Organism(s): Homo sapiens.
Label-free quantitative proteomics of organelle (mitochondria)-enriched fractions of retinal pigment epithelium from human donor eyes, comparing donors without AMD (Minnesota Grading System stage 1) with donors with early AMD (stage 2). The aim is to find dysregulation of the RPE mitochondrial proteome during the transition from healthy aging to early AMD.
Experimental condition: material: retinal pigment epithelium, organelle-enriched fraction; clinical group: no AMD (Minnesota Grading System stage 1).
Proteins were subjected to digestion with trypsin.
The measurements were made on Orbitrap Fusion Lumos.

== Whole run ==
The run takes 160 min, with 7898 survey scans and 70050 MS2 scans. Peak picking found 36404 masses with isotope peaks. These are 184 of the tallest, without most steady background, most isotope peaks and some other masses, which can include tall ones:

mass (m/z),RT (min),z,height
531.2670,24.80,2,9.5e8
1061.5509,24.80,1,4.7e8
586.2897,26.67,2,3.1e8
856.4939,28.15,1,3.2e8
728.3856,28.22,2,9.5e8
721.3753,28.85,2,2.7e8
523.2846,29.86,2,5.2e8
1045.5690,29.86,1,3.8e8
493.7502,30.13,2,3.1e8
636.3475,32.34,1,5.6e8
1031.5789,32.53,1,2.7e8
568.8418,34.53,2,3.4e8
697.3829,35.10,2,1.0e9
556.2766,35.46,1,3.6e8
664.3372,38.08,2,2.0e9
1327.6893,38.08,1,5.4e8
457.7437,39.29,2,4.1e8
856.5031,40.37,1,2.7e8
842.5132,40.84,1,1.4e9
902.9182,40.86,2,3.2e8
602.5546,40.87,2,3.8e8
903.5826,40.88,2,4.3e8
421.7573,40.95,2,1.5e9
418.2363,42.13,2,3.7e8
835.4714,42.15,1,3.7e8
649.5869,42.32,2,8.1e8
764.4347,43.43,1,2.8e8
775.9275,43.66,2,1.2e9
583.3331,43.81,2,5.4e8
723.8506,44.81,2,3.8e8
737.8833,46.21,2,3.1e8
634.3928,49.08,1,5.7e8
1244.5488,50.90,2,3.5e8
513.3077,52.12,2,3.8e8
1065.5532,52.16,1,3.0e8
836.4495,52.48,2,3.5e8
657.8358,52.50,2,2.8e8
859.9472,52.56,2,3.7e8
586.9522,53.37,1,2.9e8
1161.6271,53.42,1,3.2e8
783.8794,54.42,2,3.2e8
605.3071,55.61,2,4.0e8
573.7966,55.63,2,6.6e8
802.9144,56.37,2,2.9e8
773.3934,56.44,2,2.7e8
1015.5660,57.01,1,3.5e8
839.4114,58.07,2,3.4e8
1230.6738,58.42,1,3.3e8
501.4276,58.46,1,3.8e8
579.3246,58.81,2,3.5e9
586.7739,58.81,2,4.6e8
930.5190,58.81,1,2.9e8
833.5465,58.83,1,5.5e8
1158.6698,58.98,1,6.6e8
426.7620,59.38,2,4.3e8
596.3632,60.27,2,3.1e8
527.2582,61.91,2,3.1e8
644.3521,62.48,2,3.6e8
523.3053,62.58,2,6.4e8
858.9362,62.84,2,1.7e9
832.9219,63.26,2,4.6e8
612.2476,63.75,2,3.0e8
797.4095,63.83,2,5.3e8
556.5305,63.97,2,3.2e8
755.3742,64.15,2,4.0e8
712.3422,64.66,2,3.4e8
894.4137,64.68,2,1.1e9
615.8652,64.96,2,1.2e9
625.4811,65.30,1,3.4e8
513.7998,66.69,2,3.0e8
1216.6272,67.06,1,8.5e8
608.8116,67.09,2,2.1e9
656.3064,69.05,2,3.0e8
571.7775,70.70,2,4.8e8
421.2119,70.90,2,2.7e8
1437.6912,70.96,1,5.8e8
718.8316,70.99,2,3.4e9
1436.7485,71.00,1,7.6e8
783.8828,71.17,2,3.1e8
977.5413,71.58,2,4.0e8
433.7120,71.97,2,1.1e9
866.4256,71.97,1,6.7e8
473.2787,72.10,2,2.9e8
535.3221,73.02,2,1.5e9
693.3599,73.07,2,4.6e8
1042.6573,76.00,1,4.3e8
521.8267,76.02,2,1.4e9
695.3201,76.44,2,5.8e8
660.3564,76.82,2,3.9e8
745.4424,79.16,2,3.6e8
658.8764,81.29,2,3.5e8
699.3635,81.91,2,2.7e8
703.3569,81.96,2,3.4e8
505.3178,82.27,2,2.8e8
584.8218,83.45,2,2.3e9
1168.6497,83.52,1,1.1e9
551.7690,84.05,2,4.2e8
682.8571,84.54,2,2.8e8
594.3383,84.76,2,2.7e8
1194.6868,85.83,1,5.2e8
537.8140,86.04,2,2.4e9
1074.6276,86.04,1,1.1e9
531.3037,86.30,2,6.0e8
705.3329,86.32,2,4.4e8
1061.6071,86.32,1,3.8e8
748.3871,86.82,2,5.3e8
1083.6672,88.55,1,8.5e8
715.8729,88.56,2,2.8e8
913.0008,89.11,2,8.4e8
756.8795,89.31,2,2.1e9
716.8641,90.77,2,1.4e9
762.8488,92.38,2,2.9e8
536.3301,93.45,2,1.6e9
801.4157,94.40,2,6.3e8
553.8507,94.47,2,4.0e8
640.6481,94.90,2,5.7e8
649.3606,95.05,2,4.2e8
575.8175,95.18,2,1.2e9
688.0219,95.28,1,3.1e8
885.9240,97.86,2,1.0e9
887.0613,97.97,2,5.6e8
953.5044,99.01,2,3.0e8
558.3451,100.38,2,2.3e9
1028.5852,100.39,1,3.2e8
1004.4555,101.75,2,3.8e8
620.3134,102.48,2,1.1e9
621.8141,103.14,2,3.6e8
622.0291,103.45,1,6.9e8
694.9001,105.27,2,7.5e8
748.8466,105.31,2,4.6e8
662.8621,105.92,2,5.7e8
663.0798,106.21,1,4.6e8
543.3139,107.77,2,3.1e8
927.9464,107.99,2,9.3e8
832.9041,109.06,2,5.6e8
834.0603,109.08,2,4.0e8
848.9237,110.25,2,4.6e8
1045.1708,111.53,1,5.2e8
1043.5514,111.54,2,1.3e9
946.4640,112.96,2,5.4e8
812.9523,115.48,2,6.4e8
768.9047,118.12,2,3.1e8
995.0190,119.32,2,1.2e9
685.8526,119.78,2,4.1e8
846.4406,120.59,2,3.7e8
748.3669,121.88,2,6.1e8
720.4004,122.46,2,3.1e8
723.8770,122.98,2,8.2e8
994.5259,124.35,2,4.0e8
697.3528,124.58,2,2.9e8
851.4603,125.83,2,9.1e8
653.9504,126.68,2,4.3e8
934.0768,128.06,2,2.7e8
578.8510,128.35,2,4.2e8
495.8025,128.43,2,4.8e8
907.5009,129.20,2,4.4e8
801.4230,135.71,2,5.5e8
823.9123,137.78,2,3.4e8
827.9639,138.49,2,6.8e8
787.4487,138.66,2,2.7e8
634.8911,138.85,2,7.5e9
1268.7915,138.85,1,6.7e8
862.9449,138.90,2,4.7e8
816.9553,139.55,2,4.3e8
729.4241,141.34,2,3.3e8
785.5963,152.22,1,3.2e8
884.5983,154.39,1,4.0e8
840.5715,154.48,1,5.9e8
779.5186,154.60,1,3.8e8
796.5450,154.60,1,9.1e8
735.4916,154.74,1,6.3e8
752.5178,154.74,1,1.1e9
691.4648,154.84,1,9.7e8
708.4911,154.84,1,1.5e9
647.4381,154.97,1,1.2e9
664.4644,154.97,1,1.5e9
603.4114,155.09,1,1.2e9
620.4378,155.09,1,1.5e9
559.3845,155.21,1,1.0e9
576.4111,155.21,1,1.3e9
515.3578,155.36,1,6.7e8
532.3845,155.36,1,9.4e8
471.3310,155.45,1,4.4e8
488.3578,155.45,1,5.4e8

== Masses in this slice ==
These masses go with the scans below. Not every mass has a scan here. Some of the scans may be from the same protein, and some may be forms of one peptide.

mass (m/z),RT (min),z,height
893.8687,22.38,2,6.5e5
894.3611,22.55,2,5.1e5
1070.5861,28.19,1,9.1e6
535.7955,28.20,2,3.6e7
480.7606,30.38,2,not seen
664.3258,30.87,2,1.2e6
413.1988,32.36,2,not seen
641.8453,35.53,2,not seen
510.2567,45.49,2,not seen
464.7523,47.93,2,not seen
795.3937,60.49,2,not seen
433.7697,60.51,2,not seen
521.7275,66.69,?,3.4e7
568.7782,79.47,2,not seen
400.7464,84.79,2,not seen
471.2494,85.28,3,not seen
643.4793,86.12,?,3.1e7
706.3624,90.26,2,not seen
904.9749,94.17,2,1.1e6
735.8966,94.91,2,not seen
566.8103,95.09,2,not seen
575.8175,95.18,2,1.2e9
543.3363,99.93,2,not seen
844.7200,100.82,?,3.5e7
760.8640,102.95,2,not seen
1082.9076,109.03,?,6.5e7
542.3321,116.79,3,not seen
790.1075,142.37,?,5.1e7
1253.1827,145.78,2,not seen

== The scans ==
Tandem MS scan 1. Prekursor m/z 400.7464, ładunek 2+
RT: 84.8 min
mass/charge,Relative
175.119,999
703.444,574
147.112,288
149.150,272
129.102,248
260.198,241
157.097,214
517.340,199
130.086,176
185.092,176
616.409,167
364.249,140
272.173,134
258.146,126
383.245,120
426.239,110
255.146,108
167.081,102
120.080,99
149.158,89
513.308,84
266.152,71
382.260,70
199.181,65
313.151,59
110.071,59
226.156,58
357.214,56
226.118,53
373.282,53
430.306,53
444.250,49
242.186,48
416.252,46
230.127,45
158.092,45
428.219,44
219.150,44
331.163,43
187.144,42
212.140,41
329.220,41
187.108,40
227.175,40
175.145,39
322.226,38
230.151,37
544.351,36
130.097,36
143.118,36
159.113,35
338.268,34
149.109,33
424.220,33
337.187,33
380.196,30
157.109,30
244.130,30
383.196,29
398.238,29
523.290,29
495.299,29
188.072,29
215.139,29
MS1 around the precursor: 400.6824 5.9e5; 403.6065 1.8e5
Likeliest peptide: PSVSGLLK
Confidence in the match: 0.99
Protein: Amine oxidase [flavin-containing] A (MAOA, P21397)
Peak labels: 703.44 [y7], 147.11 [y1], 129.10 [y1-H2O], 260.20 [y2], 157.10 [a2], 517.34 [y5], 130.09 [y1-NH3], 185.09 [b2], 616.41 [y6], 258.15 [internal-SGL], 167.08 [b2-H2O], 266.15 [b3-H2O], 357.21 [internal-VSGL], 373.28 [y3], 430.31 [y4], 428.22 [b5], 331.16 [internal-SVSG], 244.13 [internal-VSG], 523.29 [b6-H2O]

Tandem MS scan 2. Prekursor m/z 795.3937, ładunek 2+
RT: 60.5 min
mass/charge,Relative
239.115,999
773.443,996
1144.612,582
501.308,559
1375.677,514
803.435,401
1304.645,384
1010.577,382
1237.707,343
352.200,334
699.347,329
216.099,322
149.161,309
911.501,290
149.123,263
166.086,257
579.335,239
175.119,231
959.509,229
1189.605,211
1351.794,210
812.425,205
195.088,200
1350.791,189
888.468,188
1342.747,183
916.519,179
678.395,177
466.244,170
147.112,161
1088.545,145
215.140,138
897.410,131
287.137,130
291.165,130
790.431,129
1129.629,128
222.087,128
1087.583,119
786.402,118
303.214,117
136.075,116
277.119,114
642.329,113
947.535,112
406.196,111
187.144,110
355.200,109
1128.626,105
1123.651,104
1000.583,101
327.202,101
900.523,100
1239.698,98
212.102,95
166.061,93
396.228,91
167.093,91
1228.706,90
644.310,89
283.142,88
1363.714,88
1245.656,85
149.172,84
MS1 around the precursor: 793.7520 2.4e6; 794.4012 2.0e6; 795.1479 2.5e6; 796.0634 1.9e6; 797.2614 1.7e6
Likeliest peptide: LTGETEADPEMIKR
Confidence in the match: 0.99
Protein: Putative lipid scramblase CLPTM1 (CLPTM1, O96005)
Peak labels: 773.44 [y6], 1375.68 [y12], 699.35 [b13-H2O++], 175.12 [y1], 959.51 [y8], 1189.61 [y10], 888.47 [y7], 1088.55 [y9], 215.14 [b2], 786.40 [p-H2O++], 303.21 [y2], 187.14 [a2]

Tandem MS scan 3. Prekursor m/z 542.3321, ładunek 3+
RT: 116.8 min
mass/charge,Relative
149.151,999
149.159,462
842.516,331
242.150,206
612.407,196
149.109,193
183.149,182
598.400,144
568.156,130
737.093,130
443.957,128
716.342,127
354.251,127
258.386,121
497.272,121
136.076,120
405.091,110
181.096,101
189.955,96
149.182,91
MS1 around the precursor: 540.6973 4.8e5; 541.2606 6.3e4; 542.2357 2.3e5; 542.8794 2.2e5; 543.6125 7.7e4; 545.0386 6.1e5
Likeliest peptide: no confident match

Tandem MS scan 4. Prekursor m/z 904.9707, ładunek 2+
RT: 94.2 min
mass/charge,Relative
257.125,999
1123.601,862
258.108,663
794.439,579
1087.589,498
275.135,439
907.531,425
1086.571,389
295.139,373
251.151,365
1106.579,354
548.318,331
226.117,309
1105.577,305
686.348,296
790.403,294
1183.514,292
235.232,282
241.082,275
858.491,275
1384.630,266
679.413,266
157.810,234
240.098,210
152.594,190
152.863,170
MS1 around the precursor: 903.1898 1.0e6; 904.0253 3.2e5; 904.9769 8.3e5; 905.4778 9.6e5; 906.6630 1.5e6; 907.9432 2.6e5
Likeliest peptide: LHTTLLDITDPQSVQQ
Confidence in the match: 0.90
Protein: Retinol dehydrogenase 5 (RDH5, Q92781)
Peak labels: 257.13 [y2-H2O], 1123.60 [b10], 258.11 [y2-NH3], 794.44 [b7], 275.14 [y2], 907.53 [b8], 251.15 [b2], 1106.58 [b10-H2O 13C], 548.32 [b5-H2O], 226.12 [internal-PQ], 1105.58 [b10-H2O], 686.35 [y6], 679.41 [b6]

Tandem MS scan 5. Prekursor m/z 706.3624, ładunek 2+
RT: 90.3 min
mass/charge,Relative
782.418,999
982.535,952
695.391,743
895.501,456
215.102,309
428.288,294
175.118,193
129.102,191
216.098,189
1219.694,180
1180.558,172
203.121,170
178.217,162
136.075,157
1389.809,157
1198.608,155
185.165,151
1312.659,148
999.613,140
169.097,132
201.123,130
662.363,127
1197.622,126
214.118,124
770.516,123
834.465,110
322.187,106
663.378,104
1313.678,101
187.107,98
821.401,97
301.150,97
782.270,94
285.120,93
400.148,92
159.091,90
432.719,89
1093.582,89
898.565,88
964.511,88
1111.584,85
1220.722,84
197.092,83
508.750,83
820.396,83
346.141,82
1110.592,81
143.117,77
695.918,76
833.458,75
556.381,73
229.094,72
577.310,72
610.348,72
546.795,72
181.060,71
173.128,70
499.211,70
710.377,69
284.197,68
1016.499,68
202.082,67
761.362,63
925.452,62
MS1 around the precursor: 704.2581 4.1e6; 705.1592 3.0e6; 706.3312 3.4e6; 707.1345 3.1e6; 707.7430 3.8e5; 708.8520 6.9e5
Likeliest peptide: VNSQ[+0.9840]SLSPYLFR
Confidence in the match: 0.70
Close rivals: VN[+0.9840]SQSLSPYLFR (0.25)
The fragments leave the site open.
Protein: Secreted phosphoprotein 24 (SPP2, Q13103)
Peak labels (top candidate): 782.42 [y6], 982.54 [y8], 695.39 [y5], 895.50 [y7], 175.12 [y1], 136.08 [imm. Y], 1198.61 [y10], 1312.66 [y11], 201.12 [internal-SL], 214.12 [b2], 322.19 [y2], 301.15 [b3], 1111.58 [y9], 197.09 [b2-NH3], 173.13 [internal-SL-CO], 499.21 [b5-H2O], 202.08 [internal-NS]

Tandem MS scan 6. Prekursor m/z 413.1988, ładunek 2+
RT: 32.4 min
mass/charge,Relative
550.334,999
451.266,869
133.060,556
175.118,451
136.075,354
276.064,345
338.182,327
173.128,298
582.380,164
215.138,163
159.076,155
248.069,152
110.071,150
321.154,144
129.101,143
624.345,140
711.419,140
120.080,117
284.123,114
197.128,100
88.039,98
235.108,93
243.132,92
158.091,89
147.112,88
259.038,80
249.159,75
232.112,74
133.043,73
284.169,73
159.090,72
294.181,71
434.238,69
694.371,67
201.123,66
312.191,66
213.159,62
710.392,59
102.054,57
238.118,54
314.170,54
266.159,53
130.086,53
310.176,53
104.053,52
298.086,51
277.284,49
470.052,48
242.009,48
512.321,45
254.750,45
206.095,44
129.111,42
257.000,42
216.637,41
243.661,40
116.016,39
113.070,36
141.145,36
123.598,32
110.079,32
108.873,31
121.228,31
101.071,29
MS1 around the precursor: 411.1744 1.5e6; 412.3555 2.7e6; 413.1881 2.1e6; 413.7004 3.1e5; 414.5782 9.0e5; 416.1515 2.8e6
Likeliest peptide: DC[+57.0215]GKAFK
Confidence in the match: 0.55
Protein: Zinc finger protein 311 (ZNF311, Q5JNZ3) (or a close relative), if the peptide is right
Peak labels: 550.33 [y5], 276.06 [b2], 248.07 [a2], 129.10 [y1-H2O], 120.08 [imm. F], 88.04 [a1], 147.11 [y1], 133.04 [imm. C(cam)], 294.18 [y2], 130.09 [y1-NH3]

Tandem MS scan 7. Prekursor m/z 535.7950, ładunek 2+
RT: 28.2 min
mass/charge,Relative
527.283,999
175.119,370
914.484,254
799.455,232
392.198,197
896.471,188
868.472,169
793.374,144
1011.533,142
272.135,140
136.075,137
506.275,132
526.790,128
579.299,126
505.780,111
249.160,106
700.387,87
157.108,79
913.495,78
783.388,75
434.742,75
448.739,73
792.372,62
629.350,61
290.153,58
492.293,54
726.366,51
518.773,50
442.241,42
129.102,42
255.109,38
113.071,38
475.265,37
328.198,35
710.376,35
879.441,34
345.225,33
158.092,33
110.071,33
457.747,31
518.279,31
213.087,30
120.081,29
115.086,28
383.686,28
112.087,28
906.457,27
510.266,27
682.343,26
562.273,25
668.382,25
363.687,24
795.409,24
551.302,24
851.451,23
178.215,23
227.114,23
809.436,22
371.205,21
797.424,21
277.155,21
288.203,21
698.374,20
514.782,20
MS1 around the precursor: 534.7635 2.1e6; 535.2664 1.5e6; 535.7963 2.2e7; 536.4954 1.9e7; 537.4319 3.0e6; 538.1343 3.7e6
Likeliest peptide: RDVAHFGIR
Confidence in the match: 0.99
Protein: Retinol dehydrogenase 5 (RDH5, Q92781)
Peak labels: 527.28 [p-NH3++], 175.12 [y1], 914.48 [y8], 799.46 [y7], 392.20 [b7++], 896.47 [b8], 868.47 [a8], 272.14 [b2], 526.79 [p-H2O++], 579.30 [b5], 700.39 [y6], 157.11 [y1-H2O], 783.39 [b7], 448.74 [b8++], 629.35 [y5], 290.15 [b5++], 492.29 [y4], 726.37 [b6], 442.24 [b4], 255.11 [b2-NH3], 475.27 [y4-NH3], 328.20 [y3-NH3], 879.44 [b8-NH3], 345.23 [y3], 158.09 [y1-NH3], 110.07 [imm. H], 457.75 [y8++], 120.08 [imm. F], 383.69 [b7-NH3++], 112.09 [imm. R-NH3], 562.27 [b5-NH3], 363.69 [b6++], 551.30 [a5], 371.21 [b3], 288.20 [y2], 698.37 [a6]

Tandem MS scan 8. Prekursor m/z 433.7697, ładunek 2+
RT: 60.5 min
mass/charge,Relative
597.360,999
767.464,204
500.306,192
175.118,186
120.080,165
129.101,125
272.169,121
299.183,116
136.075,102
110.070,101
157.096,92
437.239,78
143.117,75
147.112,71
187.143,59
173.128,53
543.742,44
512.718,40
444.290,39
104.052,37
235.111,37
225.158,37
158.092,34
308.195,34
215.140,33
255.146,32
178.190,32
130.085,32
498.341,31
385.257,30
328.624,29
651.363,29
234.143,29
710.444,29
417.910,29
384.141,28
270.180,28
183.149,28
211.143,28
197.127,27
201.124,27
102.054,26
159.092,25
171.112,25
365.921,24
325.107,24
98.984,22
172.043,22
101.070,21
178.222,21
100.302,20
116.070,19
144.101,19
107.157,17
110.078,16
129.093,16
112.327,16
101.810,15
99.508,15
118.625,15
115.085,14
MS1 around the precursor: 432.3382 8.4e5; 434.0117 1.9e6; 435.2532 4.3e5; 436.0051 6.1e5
Likeliest peptide: VGLPPLE[+14.0157]K
Confidence in the match: 0.85
Protein: Trifunctional enzyme subunit beta, mitochondrial (HADHB, P55084)
Peak labels: 597.36 [y5], 767.46 [y7], 500.31 [y4], 129.10 [a2], 299.18 [y5++], 157.10 [b2], 143.12 [internal-GL-CO], 147.11 [y1], 308.20 [internal-LPP], 130.09 [y1-NH3], 710.44 [y6], 270.18 [b3], 183.15 [internal-LP-CO], 211.14 [internal-LP], 171.11 [internal-GL]

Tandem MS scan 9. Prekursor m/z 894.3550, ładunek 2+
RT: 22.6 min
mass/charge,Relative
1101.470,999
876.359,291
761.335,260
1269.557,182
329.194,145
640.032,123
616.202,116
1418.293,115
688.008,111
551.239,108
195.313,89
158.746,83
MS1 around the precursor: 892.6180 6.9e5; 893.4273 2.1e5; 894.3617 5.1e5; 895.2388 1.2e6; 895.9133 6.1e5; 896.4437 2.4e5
Likeliest peptide: EC[+57.0215]DNPAPQN[+0.9840]GGASC[+57.0215]PGR
Confidence in the match: 0.90
Protein: Complement component C8 alpha chain (C8A, P07357)
Peak labels: 1101.47 [y11], 876.36 [y9], 761.34 [y8], 1269.56 [y13], 329.19 [y3], 616.20 [b5], 551.24 [y11++]

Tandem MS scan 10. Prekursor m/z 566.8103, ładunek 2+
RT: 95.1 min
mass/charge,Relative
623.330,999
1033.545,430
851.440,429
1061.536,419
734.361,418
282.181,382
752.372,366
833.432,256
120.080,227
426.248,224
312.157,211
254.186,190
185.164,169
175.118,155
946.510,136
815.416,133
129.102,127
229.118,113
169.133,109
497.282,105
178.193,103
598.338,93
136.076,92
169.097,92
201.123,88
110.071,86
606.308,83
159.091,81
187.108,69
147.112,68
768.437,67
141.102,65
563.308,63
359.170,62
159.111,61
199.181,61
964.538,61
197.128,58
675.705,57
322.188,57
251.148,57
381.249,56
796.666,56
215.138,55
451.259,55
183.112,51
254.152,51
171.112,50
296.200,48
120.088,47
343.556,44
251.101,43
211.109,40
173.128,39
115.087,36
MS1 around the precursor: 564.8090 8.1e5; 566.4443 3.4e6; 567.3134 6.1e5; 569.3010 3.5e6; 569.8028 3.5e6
Likeliest peptide: VS[-18.0106]IVEPGFFR
Confidence in the match: 0.25
Close rivals: VSIVE[-18.0106]PGFFR (0.10)
The fragments leave the site open.
Protein: Retinol dehydrogenase 5 (RDH5, Q92781), if the peptide is right
Peak labels (top candidate): 623.33 [y5], 1033.55 [y9], 851.44 [y7], 734.36 [y6-H2O], 282.18 [b3], 752.37 [y6], 833.43 [y7-H2O], 120.08 [imm. F], 254.19 [a3], 175.12 [y1], 946.51 [y8-H2O], 229.12 [internal-VE], 169.10 [b2], 201.12 [internal-VE-CO], 606.31 [y5-NH3], 141.10 [a2], 322.19 [y2], 381.25 [b4], 183.11 [internal-S[-18.0106]I], 211.11 [internal-VE-H2O]

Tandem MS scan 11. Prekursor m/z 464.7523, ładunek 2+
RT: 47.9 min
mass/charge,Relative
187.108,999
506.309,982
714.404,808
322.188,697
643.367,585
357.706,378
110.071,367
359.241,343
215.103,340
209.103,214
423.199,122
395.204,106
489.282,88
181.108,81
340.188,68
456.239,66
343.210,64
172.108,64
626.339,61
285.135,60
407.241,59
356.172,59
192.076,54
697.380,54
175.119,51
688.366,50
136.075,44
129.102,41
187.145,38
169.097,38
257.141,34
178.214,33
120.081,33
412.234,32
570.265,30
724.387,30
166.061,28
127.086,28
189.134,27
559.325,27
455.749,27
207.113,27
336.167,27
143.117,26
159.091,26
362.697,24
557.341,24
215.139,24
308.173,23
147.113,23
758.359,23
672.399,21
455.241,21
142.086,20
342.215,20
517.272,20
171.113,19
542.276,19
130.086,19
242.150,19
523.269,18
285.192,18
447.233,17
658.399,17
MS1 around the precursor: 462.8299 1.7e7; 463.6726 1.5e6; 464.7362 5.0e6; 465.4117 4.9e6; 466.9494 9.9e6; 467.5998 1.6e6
Likeliest peptide: DVAHFGIR[+14.0157]
Confidence in the match: 0.90
Protein: Retinol dehydrogenase 5 (RDH5, Q92781)
Peak labels: 187.11 [a2], 506.31 [y4], 714.40 [y6], 322.19 [y5++], 643.37 [y5], 357.71 [y6++], 110.07 [imm. H], 359.24 [y3], 215.10 [b2], 209.10 [internal-AH], 423.20 [b4], 395.20 [a4], 489.28 [y4-NH3], 181.11 [internal-AH-CO], 456.24 [p-NH3++], 172.11 [y1-NH3], 626.34 [y5-NH3], 285.14 [internal-HF], 407.24 [y7++], 356.17 [internal-AHF], 697.38 [y6-NH3], 257.14 [internal-HF-CO], 120.08 [imm. F], 570.27 [b5], 189.13 [y1], 455.75 [p-H2O++], 143.12 [internal-VA-CO], 308.17 [internal-VAH], 455.24 [internal-VAHF], 342.22 [y3-NH3], 171.11 [internal-VA], 542.28 [a5], 285.19 [y2-NH3]

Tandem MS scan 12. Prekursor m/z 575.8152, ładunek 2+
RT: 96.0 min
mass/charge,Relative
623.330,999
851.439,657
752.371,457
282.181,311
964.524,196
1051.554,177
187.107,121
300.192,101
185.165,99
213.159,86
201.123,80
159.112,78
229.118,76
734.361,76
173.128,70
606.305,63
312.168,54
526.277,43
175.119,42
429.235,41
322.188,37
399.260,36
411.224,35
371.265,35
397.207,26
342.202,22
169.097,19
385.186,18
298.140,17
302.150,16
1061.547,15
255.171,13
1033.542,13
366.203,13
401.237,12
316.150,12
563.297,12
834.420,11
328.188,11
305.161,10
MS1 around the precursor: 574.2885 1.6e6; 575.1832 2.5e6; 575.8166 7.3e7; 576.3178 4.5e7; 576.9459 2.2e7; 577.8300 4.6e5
Likeliest peptide: VSIVEPGFFR
Confidence in the match: 0.99
Protein: Retinol dehydrogenase 5 (RDH5, Q92781)
Peak labels: 623.33 [y5], 851.44 [y7], 752.37 [y6], 282.18 [b3-H2O], 964.52 [y8], 1051.55 [y9], 187.11 [b2], 300.19 [b3], 185.17 [internal-IV-CO], 213.16 [internal-IV], 201.12 [internal-SI], 159.11 [a2], 229.12 [internal-VE], 734.36 [y6-H2O], 173.13 [internal-SI-CO], 606.31 [y5-NH3], 312.17 [y5++], 526.28 [y4], 175.12 [y1], 429.24 [internal-SIVE], 322.19 [y2], 399.26 [b4], 371.27 [a4], 342.20 [internal-IVE], 169.10 [b2-H2O], 302.15 [internal-PGF], 1033.54 [y9-H2O], 834.42 [y7-NH3], 305.16 [y2-NH3]

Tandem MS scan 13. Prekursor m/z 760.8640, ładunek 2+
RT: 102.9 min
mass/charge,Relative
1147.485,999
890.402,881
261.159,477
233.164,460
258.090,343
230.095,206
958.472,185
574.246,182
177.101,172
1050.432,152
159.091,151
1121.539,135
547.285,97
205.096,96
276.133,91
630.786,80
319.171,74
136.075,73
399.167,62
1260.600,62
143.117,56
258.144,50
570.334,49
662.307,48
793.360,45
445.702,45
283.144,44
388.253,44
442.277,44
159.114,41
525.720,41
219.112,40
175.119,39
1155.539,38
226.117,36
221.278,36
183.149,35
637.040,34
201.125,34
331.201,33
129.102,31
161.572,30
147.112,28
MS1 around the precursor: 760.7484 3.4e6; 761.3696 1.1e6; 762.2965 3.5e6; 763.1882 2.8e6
Likeliest peptide: LFLPC[+57.0215]PMDVEGSR
Confidence in the match: 0.99
Protein: Neuron navigator 3 (NAV3, Q8IVL0)
Peak labels: 1147.49 [y10], 890.40 [y8], 261.16 [b2], 233.16 [a2], 258.09 [internal-PC[+57.0215]], 230.10 [internal-PC[+57.0215]-CO], 574.25 [y10++], 1050.43 [y9], 547.29 [y5], 630.79 [y11++], 319.17 [y3], 662.31 [y6], 793.36 [y7], 445.70 [y8++], 525.72 [y9++], 175.12 [y1]

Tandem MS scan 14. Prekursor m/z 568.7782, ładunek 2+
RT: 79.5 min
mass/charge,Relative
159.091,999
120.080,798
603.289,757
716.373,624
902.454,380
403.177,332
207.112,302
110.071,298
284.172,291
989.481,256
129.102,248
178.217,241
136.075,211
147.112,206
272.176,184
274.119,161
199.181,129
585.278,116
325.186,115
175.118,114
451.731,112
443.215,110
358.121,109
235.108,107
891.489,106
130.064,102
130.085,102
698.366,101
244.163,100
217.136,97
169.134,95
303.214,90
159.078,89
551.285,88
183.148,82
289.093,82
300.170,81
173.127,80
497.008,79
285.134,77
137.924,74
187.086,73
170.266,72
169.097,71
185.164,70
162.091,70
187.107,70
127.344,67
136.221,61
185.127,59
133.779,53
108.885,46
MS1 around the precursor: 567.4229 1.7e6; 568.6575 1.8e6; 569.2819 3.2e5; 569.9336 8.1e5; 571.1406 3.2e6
Likeliest peptide: FSWLGFDHK
Confidence in the match: 0.99
Protein: Large neutral amino acids transporter small subunit 4 (SLC43A2, Q8N370)
Peak labels: 159.09 [imm. W], 120.08 [imm. F], 603.29 [y5], 716.37 [y6], 902.45 [y7], 403.18 [b3-H2O], 207.11 [a2], 110.07 [imm. H], 284.17 [y2], 989.48 [y8], 129.10 [y1-H2O], 147.11 [y1], 272.18 [internal-WL-CO], 274.12 [internal-SW], 585.28 [y5-H2O], 451.73 [y7++], 443.22 [y7-NH3++], 235.11 [b2], 130.09 [y1-NH3], 698.37 [y6-H2O], 300.17 [internal-WL]

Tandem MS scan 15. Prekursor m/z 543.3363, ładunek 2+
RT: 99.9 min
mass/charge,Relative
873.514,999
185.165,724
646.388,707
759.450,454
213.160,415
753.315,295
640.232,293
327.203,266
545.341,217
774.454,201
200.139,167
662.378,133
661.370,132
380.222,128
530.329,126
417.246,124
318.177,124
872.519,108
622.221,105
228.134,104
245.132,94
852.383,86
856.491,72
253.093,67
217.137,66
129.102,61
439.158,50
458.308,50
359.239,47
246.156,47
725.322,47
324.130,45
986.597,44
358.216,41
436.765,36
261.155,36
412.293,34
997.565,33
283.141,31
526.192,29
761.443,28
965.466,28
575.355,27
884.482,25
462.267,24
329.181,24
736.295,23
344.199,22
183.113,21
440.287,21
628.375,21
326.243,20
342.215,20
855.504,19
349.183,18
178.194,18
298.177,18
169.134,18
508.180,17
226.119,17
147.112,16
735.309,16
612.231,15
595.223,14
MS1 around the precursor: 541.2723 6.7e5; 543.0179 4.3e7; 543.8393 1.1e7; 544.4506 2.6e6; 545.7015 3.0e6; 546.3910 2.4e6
Likeliest peptide: VINITSVLGR[+14.0157]
Confidence in the match: 0.90
Protein: Retinol dehydrogenase 5 (RDH5, Q92781)
Peak labels: 873.51 [y8], 185.17 [a2], 646.39 [y6], 213.16 [b2], 327.20 [b3], 545.34 [y5], 200.14 [internal-IN-CO], 228.13 [internal-IN], 856.49 [y8-NH3], 458.31 [y4], 359.24 [y3], 246.16 [y2], 986.60 [y9], 412.29 [a4], 329.18 [internal-NIT], 440.29 [b4], 342.22 [y3-NH3], 855.50 [y8-H2O]

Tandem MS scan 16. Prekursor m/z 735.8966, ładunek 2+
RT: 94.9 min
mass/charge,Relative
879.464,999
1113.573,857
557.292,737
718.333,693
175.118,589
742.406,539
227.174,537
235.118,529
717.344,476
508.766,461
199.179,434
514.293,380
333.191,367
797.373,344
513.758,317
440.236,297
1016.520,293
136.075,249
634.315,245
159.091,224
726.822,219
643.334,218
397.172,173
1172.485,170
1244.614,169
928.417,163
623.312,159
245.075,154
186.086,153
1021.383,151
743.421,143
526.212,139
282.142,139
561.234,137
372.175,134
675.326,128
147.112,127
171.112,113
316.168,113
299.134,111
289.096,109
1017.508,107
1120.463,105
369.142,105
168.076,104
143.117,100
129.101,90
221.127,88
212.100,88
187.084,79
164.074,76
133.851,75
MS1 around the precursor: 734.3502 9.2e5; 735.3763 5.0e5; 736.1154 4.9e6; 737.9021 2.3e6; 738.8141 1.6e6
Likeliest peptide: ILMPHHVEPLER
Confidence in the match: 0.99
Protein: Serpin H1 (SERPINH1, P50454)
Peak labels: 879.46 [y7], 1113.57 [y9], 557.29 [y9++], 175.12 [y1], 742.41 [y6], 227.17 [b2], 235.12 [internal-PH], 508.77 [y8++], 199.18 [a2], 514.29 [y4], 440.24 [y7++], 1016.52 [y8], 643.33 [y5], 1244.61 [y10], 372.18 [internal-PHH]

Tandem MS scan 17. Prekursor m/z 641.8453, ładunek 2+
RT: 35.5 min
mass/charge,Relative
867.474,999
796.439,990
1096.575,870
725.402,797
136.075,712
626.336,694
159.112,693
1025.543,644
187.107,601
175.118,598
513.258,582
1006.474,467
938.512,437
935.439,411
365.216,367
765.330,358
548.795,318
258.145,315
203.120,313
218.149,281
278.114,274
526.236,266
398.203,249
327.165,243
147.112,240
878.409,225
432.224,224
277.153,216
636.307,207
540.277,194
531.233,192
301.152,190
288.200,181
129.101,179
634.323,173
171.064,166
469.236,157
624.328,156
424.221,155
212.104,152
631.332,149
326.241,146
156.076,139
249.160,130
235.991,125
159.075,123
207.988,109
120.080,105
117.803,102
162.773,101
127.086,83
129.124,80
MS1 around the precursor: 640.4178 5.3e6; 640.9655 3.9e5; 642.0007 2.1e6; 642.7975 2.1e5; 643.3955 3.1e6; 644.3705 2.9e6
Likeliest peptide: SVASAAAVLSHNR
Confidence in the match: 0.99
Protein: Dolichyl-diphosphooligosaccharide--protein glycosyltransferase subunit 2 (RPN2, P04844)
Peak labels: 867.47 [y8], 796.44 [y7], 1096.58 [y11], 725.40 [y6], 626.34 [y5], 159.11 [a2], 1025.54 [y10], 187.11 [b2], 175.12 [y1], 938.51 [y9], 548.80 [y11++], 258.15 [b3], 398.20 [b5-H2O], 327.17 [b4-H2O], 540.28 [b7-H2O], 301.15 [internal-ASAA], 469.24 [b6-H2O], 159.08 [internal-AS]

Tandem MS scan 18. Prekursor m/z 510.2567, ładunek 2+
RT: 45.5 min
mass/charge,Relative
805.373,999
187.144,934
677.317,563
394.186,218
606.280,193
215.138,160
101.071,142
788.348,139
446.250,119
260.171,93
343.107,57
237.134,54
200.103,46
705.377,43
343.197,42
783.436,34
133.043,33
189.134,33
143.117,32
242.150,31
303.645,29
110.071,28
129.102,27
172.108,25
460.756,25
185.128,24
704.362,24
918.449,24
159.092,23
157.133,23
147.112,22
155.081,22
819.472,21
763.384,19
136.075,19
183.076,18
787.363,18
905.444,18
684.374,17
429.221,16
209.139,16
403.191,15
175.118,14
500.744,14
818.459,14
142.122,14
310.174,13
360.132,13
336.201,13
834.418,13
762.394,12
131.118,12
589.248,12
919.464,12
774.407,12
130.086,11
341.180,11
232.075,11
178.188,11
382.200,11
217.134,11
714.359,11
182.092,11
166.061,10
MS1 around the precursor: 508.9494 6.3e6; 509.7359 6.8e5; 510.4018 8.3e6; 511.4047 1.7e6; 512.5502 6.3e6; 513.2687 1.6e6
Likeliest peptide: TLQAC[+57.0215]WAR[+14.0157]
Confidence in the match: 0.90
Protein: Retinol dehydrogenase 5 (RDH5, Q92781)
Peak labels: 805.37 [y6], 187.14 [a2], 677.32 [y5], 606.28 [y4], 215.14 [b2], 101.07 [imm. Q], 788.35 [y6-NH3], 446.25 [y3], 260.17 [y2], 200.10 [internal-QA], 343.20 [b3], 133.04 [imm. C(cam)], 189.13 [y1], 242.15 [internal-LQ], 303.65 [y4++], 172.11 [y1-NH3], 159.09 [imm. W], 429.22 [y3-NH3], 403.19 [y6++], 360.13 [internal-QAC[+57.0215]], 589.25 [y4-NH3], 232.08 [internal-AC[+57.0215]]

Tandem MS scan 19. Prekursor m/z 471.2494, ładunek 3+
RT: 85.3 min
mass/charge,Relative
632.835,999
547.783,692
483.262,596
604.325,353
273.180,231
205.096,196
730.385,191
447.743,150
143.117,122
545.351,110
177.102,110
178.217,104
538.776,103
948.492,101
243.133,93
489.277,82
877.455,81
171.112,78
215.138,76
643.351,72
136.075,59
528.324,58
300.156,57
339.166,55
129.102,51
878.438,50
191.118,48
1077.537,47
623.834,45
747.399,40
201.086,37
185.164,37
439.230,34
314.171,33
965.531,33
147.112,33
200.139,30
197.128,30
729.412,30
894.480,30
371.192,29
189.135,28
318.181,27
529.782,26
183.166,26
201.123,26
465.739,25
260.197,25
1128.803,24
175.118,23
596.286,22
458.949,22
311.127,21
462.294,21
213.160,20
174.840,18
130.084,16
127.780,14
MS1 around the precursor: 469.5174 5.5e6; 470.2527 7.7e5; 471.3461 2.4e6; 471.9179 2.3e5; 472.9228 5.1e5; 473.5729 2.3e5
Likeliest peptide: FGLEAFSDSLR[+14.0157]R
Confidence in the match: 0.80
Close rivals: FGLEAFSDSLRR[+14.0157] (0.05)
The fragments leave the site open.
Protein: Retinol dehydrogenase 5 (RDH5, Q92781)
Peak labels (top candidate): 632.84 [y11++], 547.78 [y9++], 483.26 [y8++], 604.33 [y10++], 273.18 [y4++], 205.10 [b2], 730.39 [y6-NH3], 447.74 [y7++], 143.12 [internal-GL-CO], 545.35 [y4], 177.10 [a2], 538.78 [y9-H2O++], 948.49 [y8-NH3], 243.13 [internal-LE], 877.46 [y7-NH3], 171.11 [internal-GL], 215.14 [internal-LE-CO], 643.35 [y5-NH3], 528.32 [y4-NH3], 300.16 [internal-GLE], 1077.54 [y9-NH3], 623.83 [y11-H2O++], 201.09 [internal-EA], 439.23 [y7-NH3++], 314.17 [internal-LEA], 894.48 [y7], 371.19 [internal-GLEA], 318.18 [b3], 201.12 [internal-SL], 175.12 [y1]

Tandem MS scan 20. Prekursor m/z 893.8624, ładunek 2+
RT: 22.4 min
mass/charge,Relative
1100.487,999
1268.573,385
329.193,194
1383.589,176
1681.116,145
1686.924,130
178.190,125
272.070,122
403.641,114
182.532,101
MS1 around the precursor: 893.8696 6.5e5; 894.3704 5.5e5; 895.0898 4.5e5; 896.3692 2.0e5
Against scan 9, this peptide measures about 0.99 Da lighter. Shared peaks include that scan's y3. Moved by the same mass: scan 9's y11 to 1100.49, y13 to 1268.57.
Likeliest peptide: EC[+57.0215]DNPAPQNGGASC[+57.0215]PGR
Confidence in the match: 0.60
Protein: Complement component C8 alpha chain (C8A, P07357), if the peptide is right
Peak labels: 1100.49 [y11], 1268.57 [y13], 329.19 [y3], 272.07 [b2-H2O]

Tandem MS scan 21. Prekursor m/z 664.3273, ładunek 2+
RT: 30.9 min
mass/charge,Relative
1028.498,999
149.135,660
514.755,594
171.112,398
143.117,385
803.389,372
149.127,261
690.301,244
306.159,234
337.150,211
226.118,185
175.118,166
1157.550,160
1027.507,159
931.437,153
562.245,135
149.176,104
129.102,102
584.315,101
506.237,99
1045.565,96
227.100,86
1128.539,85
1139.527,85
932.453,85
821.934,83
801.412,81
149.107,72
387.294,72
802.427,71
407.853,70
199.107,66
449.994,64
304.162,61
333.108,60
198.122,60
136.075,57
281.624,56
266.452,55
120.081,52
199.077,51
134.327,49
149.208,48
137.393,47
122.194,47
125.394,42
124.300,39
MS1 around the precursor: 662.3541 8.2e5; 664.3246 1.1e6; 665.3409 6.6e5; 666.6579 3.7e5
Likeliest peptide: AVEPQLQEEER
Confidence in the match: 0.99
Protein: Phospholipid transfer protein (PLTP, P55058)
Peak labels: 1028.50 [y8], 514.76 [y8++], 171.11 [b2], 143.12 [a2], 803.39 [y6], 690.30 [y5], 226.12 [internal-PQ], 175.12 [y1], 1157.55 [y9], 931.44 [y7], 562.25 [y4], 506.24 [y8-NH3++], 227.10 [internal-EP], 1139.53 [y9-H2O], 199.11 [internal-EP-CO], 304.16 [y2], 198.12 [internal-PQ-CO]

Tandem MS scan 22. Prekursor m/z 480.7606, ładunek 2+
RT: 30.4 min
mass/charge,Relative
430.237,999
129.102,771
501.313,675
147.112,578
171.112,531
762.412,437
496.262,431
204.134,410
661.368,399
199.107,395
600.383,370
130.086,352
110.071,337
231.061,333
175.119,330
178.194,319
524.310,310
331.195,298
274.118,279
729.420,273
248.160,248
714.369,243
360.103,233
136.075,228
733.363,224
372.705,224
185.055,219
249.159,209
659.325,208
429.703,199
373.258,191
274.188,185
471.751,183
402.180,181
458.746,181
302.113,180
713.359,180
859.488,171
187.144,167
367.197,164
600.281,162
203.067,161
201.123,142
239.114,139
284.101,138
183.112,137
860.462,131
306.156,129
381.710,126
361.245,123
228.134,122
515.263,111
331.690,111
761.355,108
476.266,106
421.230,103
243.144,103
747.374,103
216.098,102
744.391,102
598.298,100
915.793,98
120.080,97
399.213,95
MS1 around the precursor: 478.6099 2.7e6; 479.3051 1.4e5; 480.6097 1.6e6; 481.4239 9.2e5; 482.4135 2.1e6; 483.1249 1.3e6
Likeliest peptide: TPTHYLTK
Confidence in the match: 0.99
Protein: Dolichyl-diphosphooligosaccharide--protein glycosyltransferase subunit 2 (RPN2, P04844)
Peak labels: 430.24 [y7++], 129.10 [y1-H2O], 147.11 [y1], 171.11 [a2], 762.41 [y6], 661.37 [y5], 199.11 [b2], 130.09 [y1-NH3], 110.07 [imm. H], 524.31 [y4], 248.16 [y2], 136.08 [imm. Y], 372.71 [y6-H2O++], 471.75 [p-H2O++], 402.18 [internal-THY], 713.36 [b6], 600.28 [b5], 381.71 [y6++], 361.25 [y3], 515.26 [internal-THYL], 421.23 [y7-H2O++], 744.39 [y6-H2O]

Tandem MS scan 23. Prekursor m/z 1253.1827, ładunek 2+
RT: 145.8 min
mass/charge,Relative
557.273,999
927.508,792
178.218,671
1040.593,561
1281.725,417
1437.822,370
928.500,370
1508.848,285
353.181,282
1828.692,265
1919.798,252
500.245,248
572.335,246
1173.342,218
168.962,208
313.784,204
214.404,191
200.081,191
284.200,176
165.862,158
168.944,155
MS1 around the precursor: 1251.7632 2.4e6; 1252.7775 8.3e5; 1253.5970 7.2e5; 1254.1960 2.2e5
Likeliest peptide: [-18.0106]-EAGLFGLVNNAGVAGIIGPTPWLTR
Confidence in the match: 0.35
Protein: Retinol dehydrogenase 5 (RDH5, Q92781), if the peptide is right
Peak labels: 557.27 [b6], 927.51 [y8], 1040.59 [y9], 1281.73 [y12], 1437.82 [y14], 1508.85 [y15], 353.18 [b4], 500.25 [b5]

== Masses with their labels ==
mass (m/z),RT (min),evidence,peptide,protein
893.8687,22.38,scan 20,EC[+57.0215]DNPAPQNGGASC[+57.0215]PGR (uncertain),"C8A, if the peptide is right"
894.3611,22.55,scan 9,EC[+57.0215]DNPAPQN[+0.9840]GGASC[+57.0215]PGR,C8A
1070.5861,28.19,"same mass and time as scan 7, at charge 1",RDVAHFGIR,RDH5
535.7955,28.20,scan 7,RDVAHFGIR,RDH5
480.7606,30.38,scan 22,TPTHYLTK,RPN2
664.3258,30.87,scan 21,AVEPQLQEEER,PLTP
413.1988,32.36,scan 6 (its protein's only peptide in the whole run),DC[+57.0215]GKAFK (uncertain),"ZNF311 (or a close relative), if the peptide is right (rests on one peptide)"
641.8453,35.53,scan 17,SVASAAAVLSHNR,RPN2
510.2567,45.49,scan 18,TLQAC[+57.0215]WAR[+14.0157],RDH5
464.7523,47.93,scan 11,DVAHFGIR[+14.0157],RDH5
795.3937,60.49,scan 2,LTGETEADPEMIKR,CLPTM1
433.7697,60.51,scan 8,VGLPPLE[+14.0157]K,HADHB
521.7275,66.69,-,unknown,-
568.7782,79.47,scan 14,FSWLGFDHK,SLC43A2
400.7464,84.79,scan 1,PSVSGLLK,MAOA
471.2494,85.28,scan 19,FGLEAFSDSLR[+14.0157]R (site uncertain),RDH5
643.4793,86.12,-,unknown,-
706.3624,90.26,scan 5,VNSQ[+0.9840]SLSPYLFR (site uncertain),SPP2
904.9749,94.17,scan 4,LHTTLLDITDPQSVQQ,RDH5
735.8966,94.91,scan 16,ILMPHHVEPLER,SERPINH1
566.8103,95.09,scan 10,VS[-18.0106]IVEPGFFR (only a guess),"RDH5, if the peptide is right"
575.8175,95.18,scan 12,VSIVEPGFFR,RDH5
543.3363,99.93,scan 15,VINITSVLGR[+14.0157],RDH5
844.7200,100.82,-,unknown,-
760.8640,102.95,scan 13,LFLPC[+57.0215]PMDVEGSR,NAV3
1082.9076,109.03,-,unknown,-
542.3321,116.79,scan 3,unknown,-
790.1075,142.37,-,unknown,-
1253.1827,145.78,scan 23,[-18.0106]-EAGLFGLVNNAGVAGIIGPTPWLTR (only a guess),"RDH5, if the peptide is right"

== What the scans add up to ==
- Scans 4, 7, 11, 12, 15, 18 and 19: 7 peptides of Retinol dehydrogenase 5 (RDH5, Q92781). These scans cover residues 76-91, 158-167, 180-209 and 221-228 of its 318 residues. Scans 10 and 23 may belong here too.
- Scans 17 and 22: 2 peptides of Dolichyl-diphosphooligosaccharide--protein glycosyltransferase subunit 2 (RPN2, P04844). These scans cover residues 24-31 and 254-266 of its 631 residues.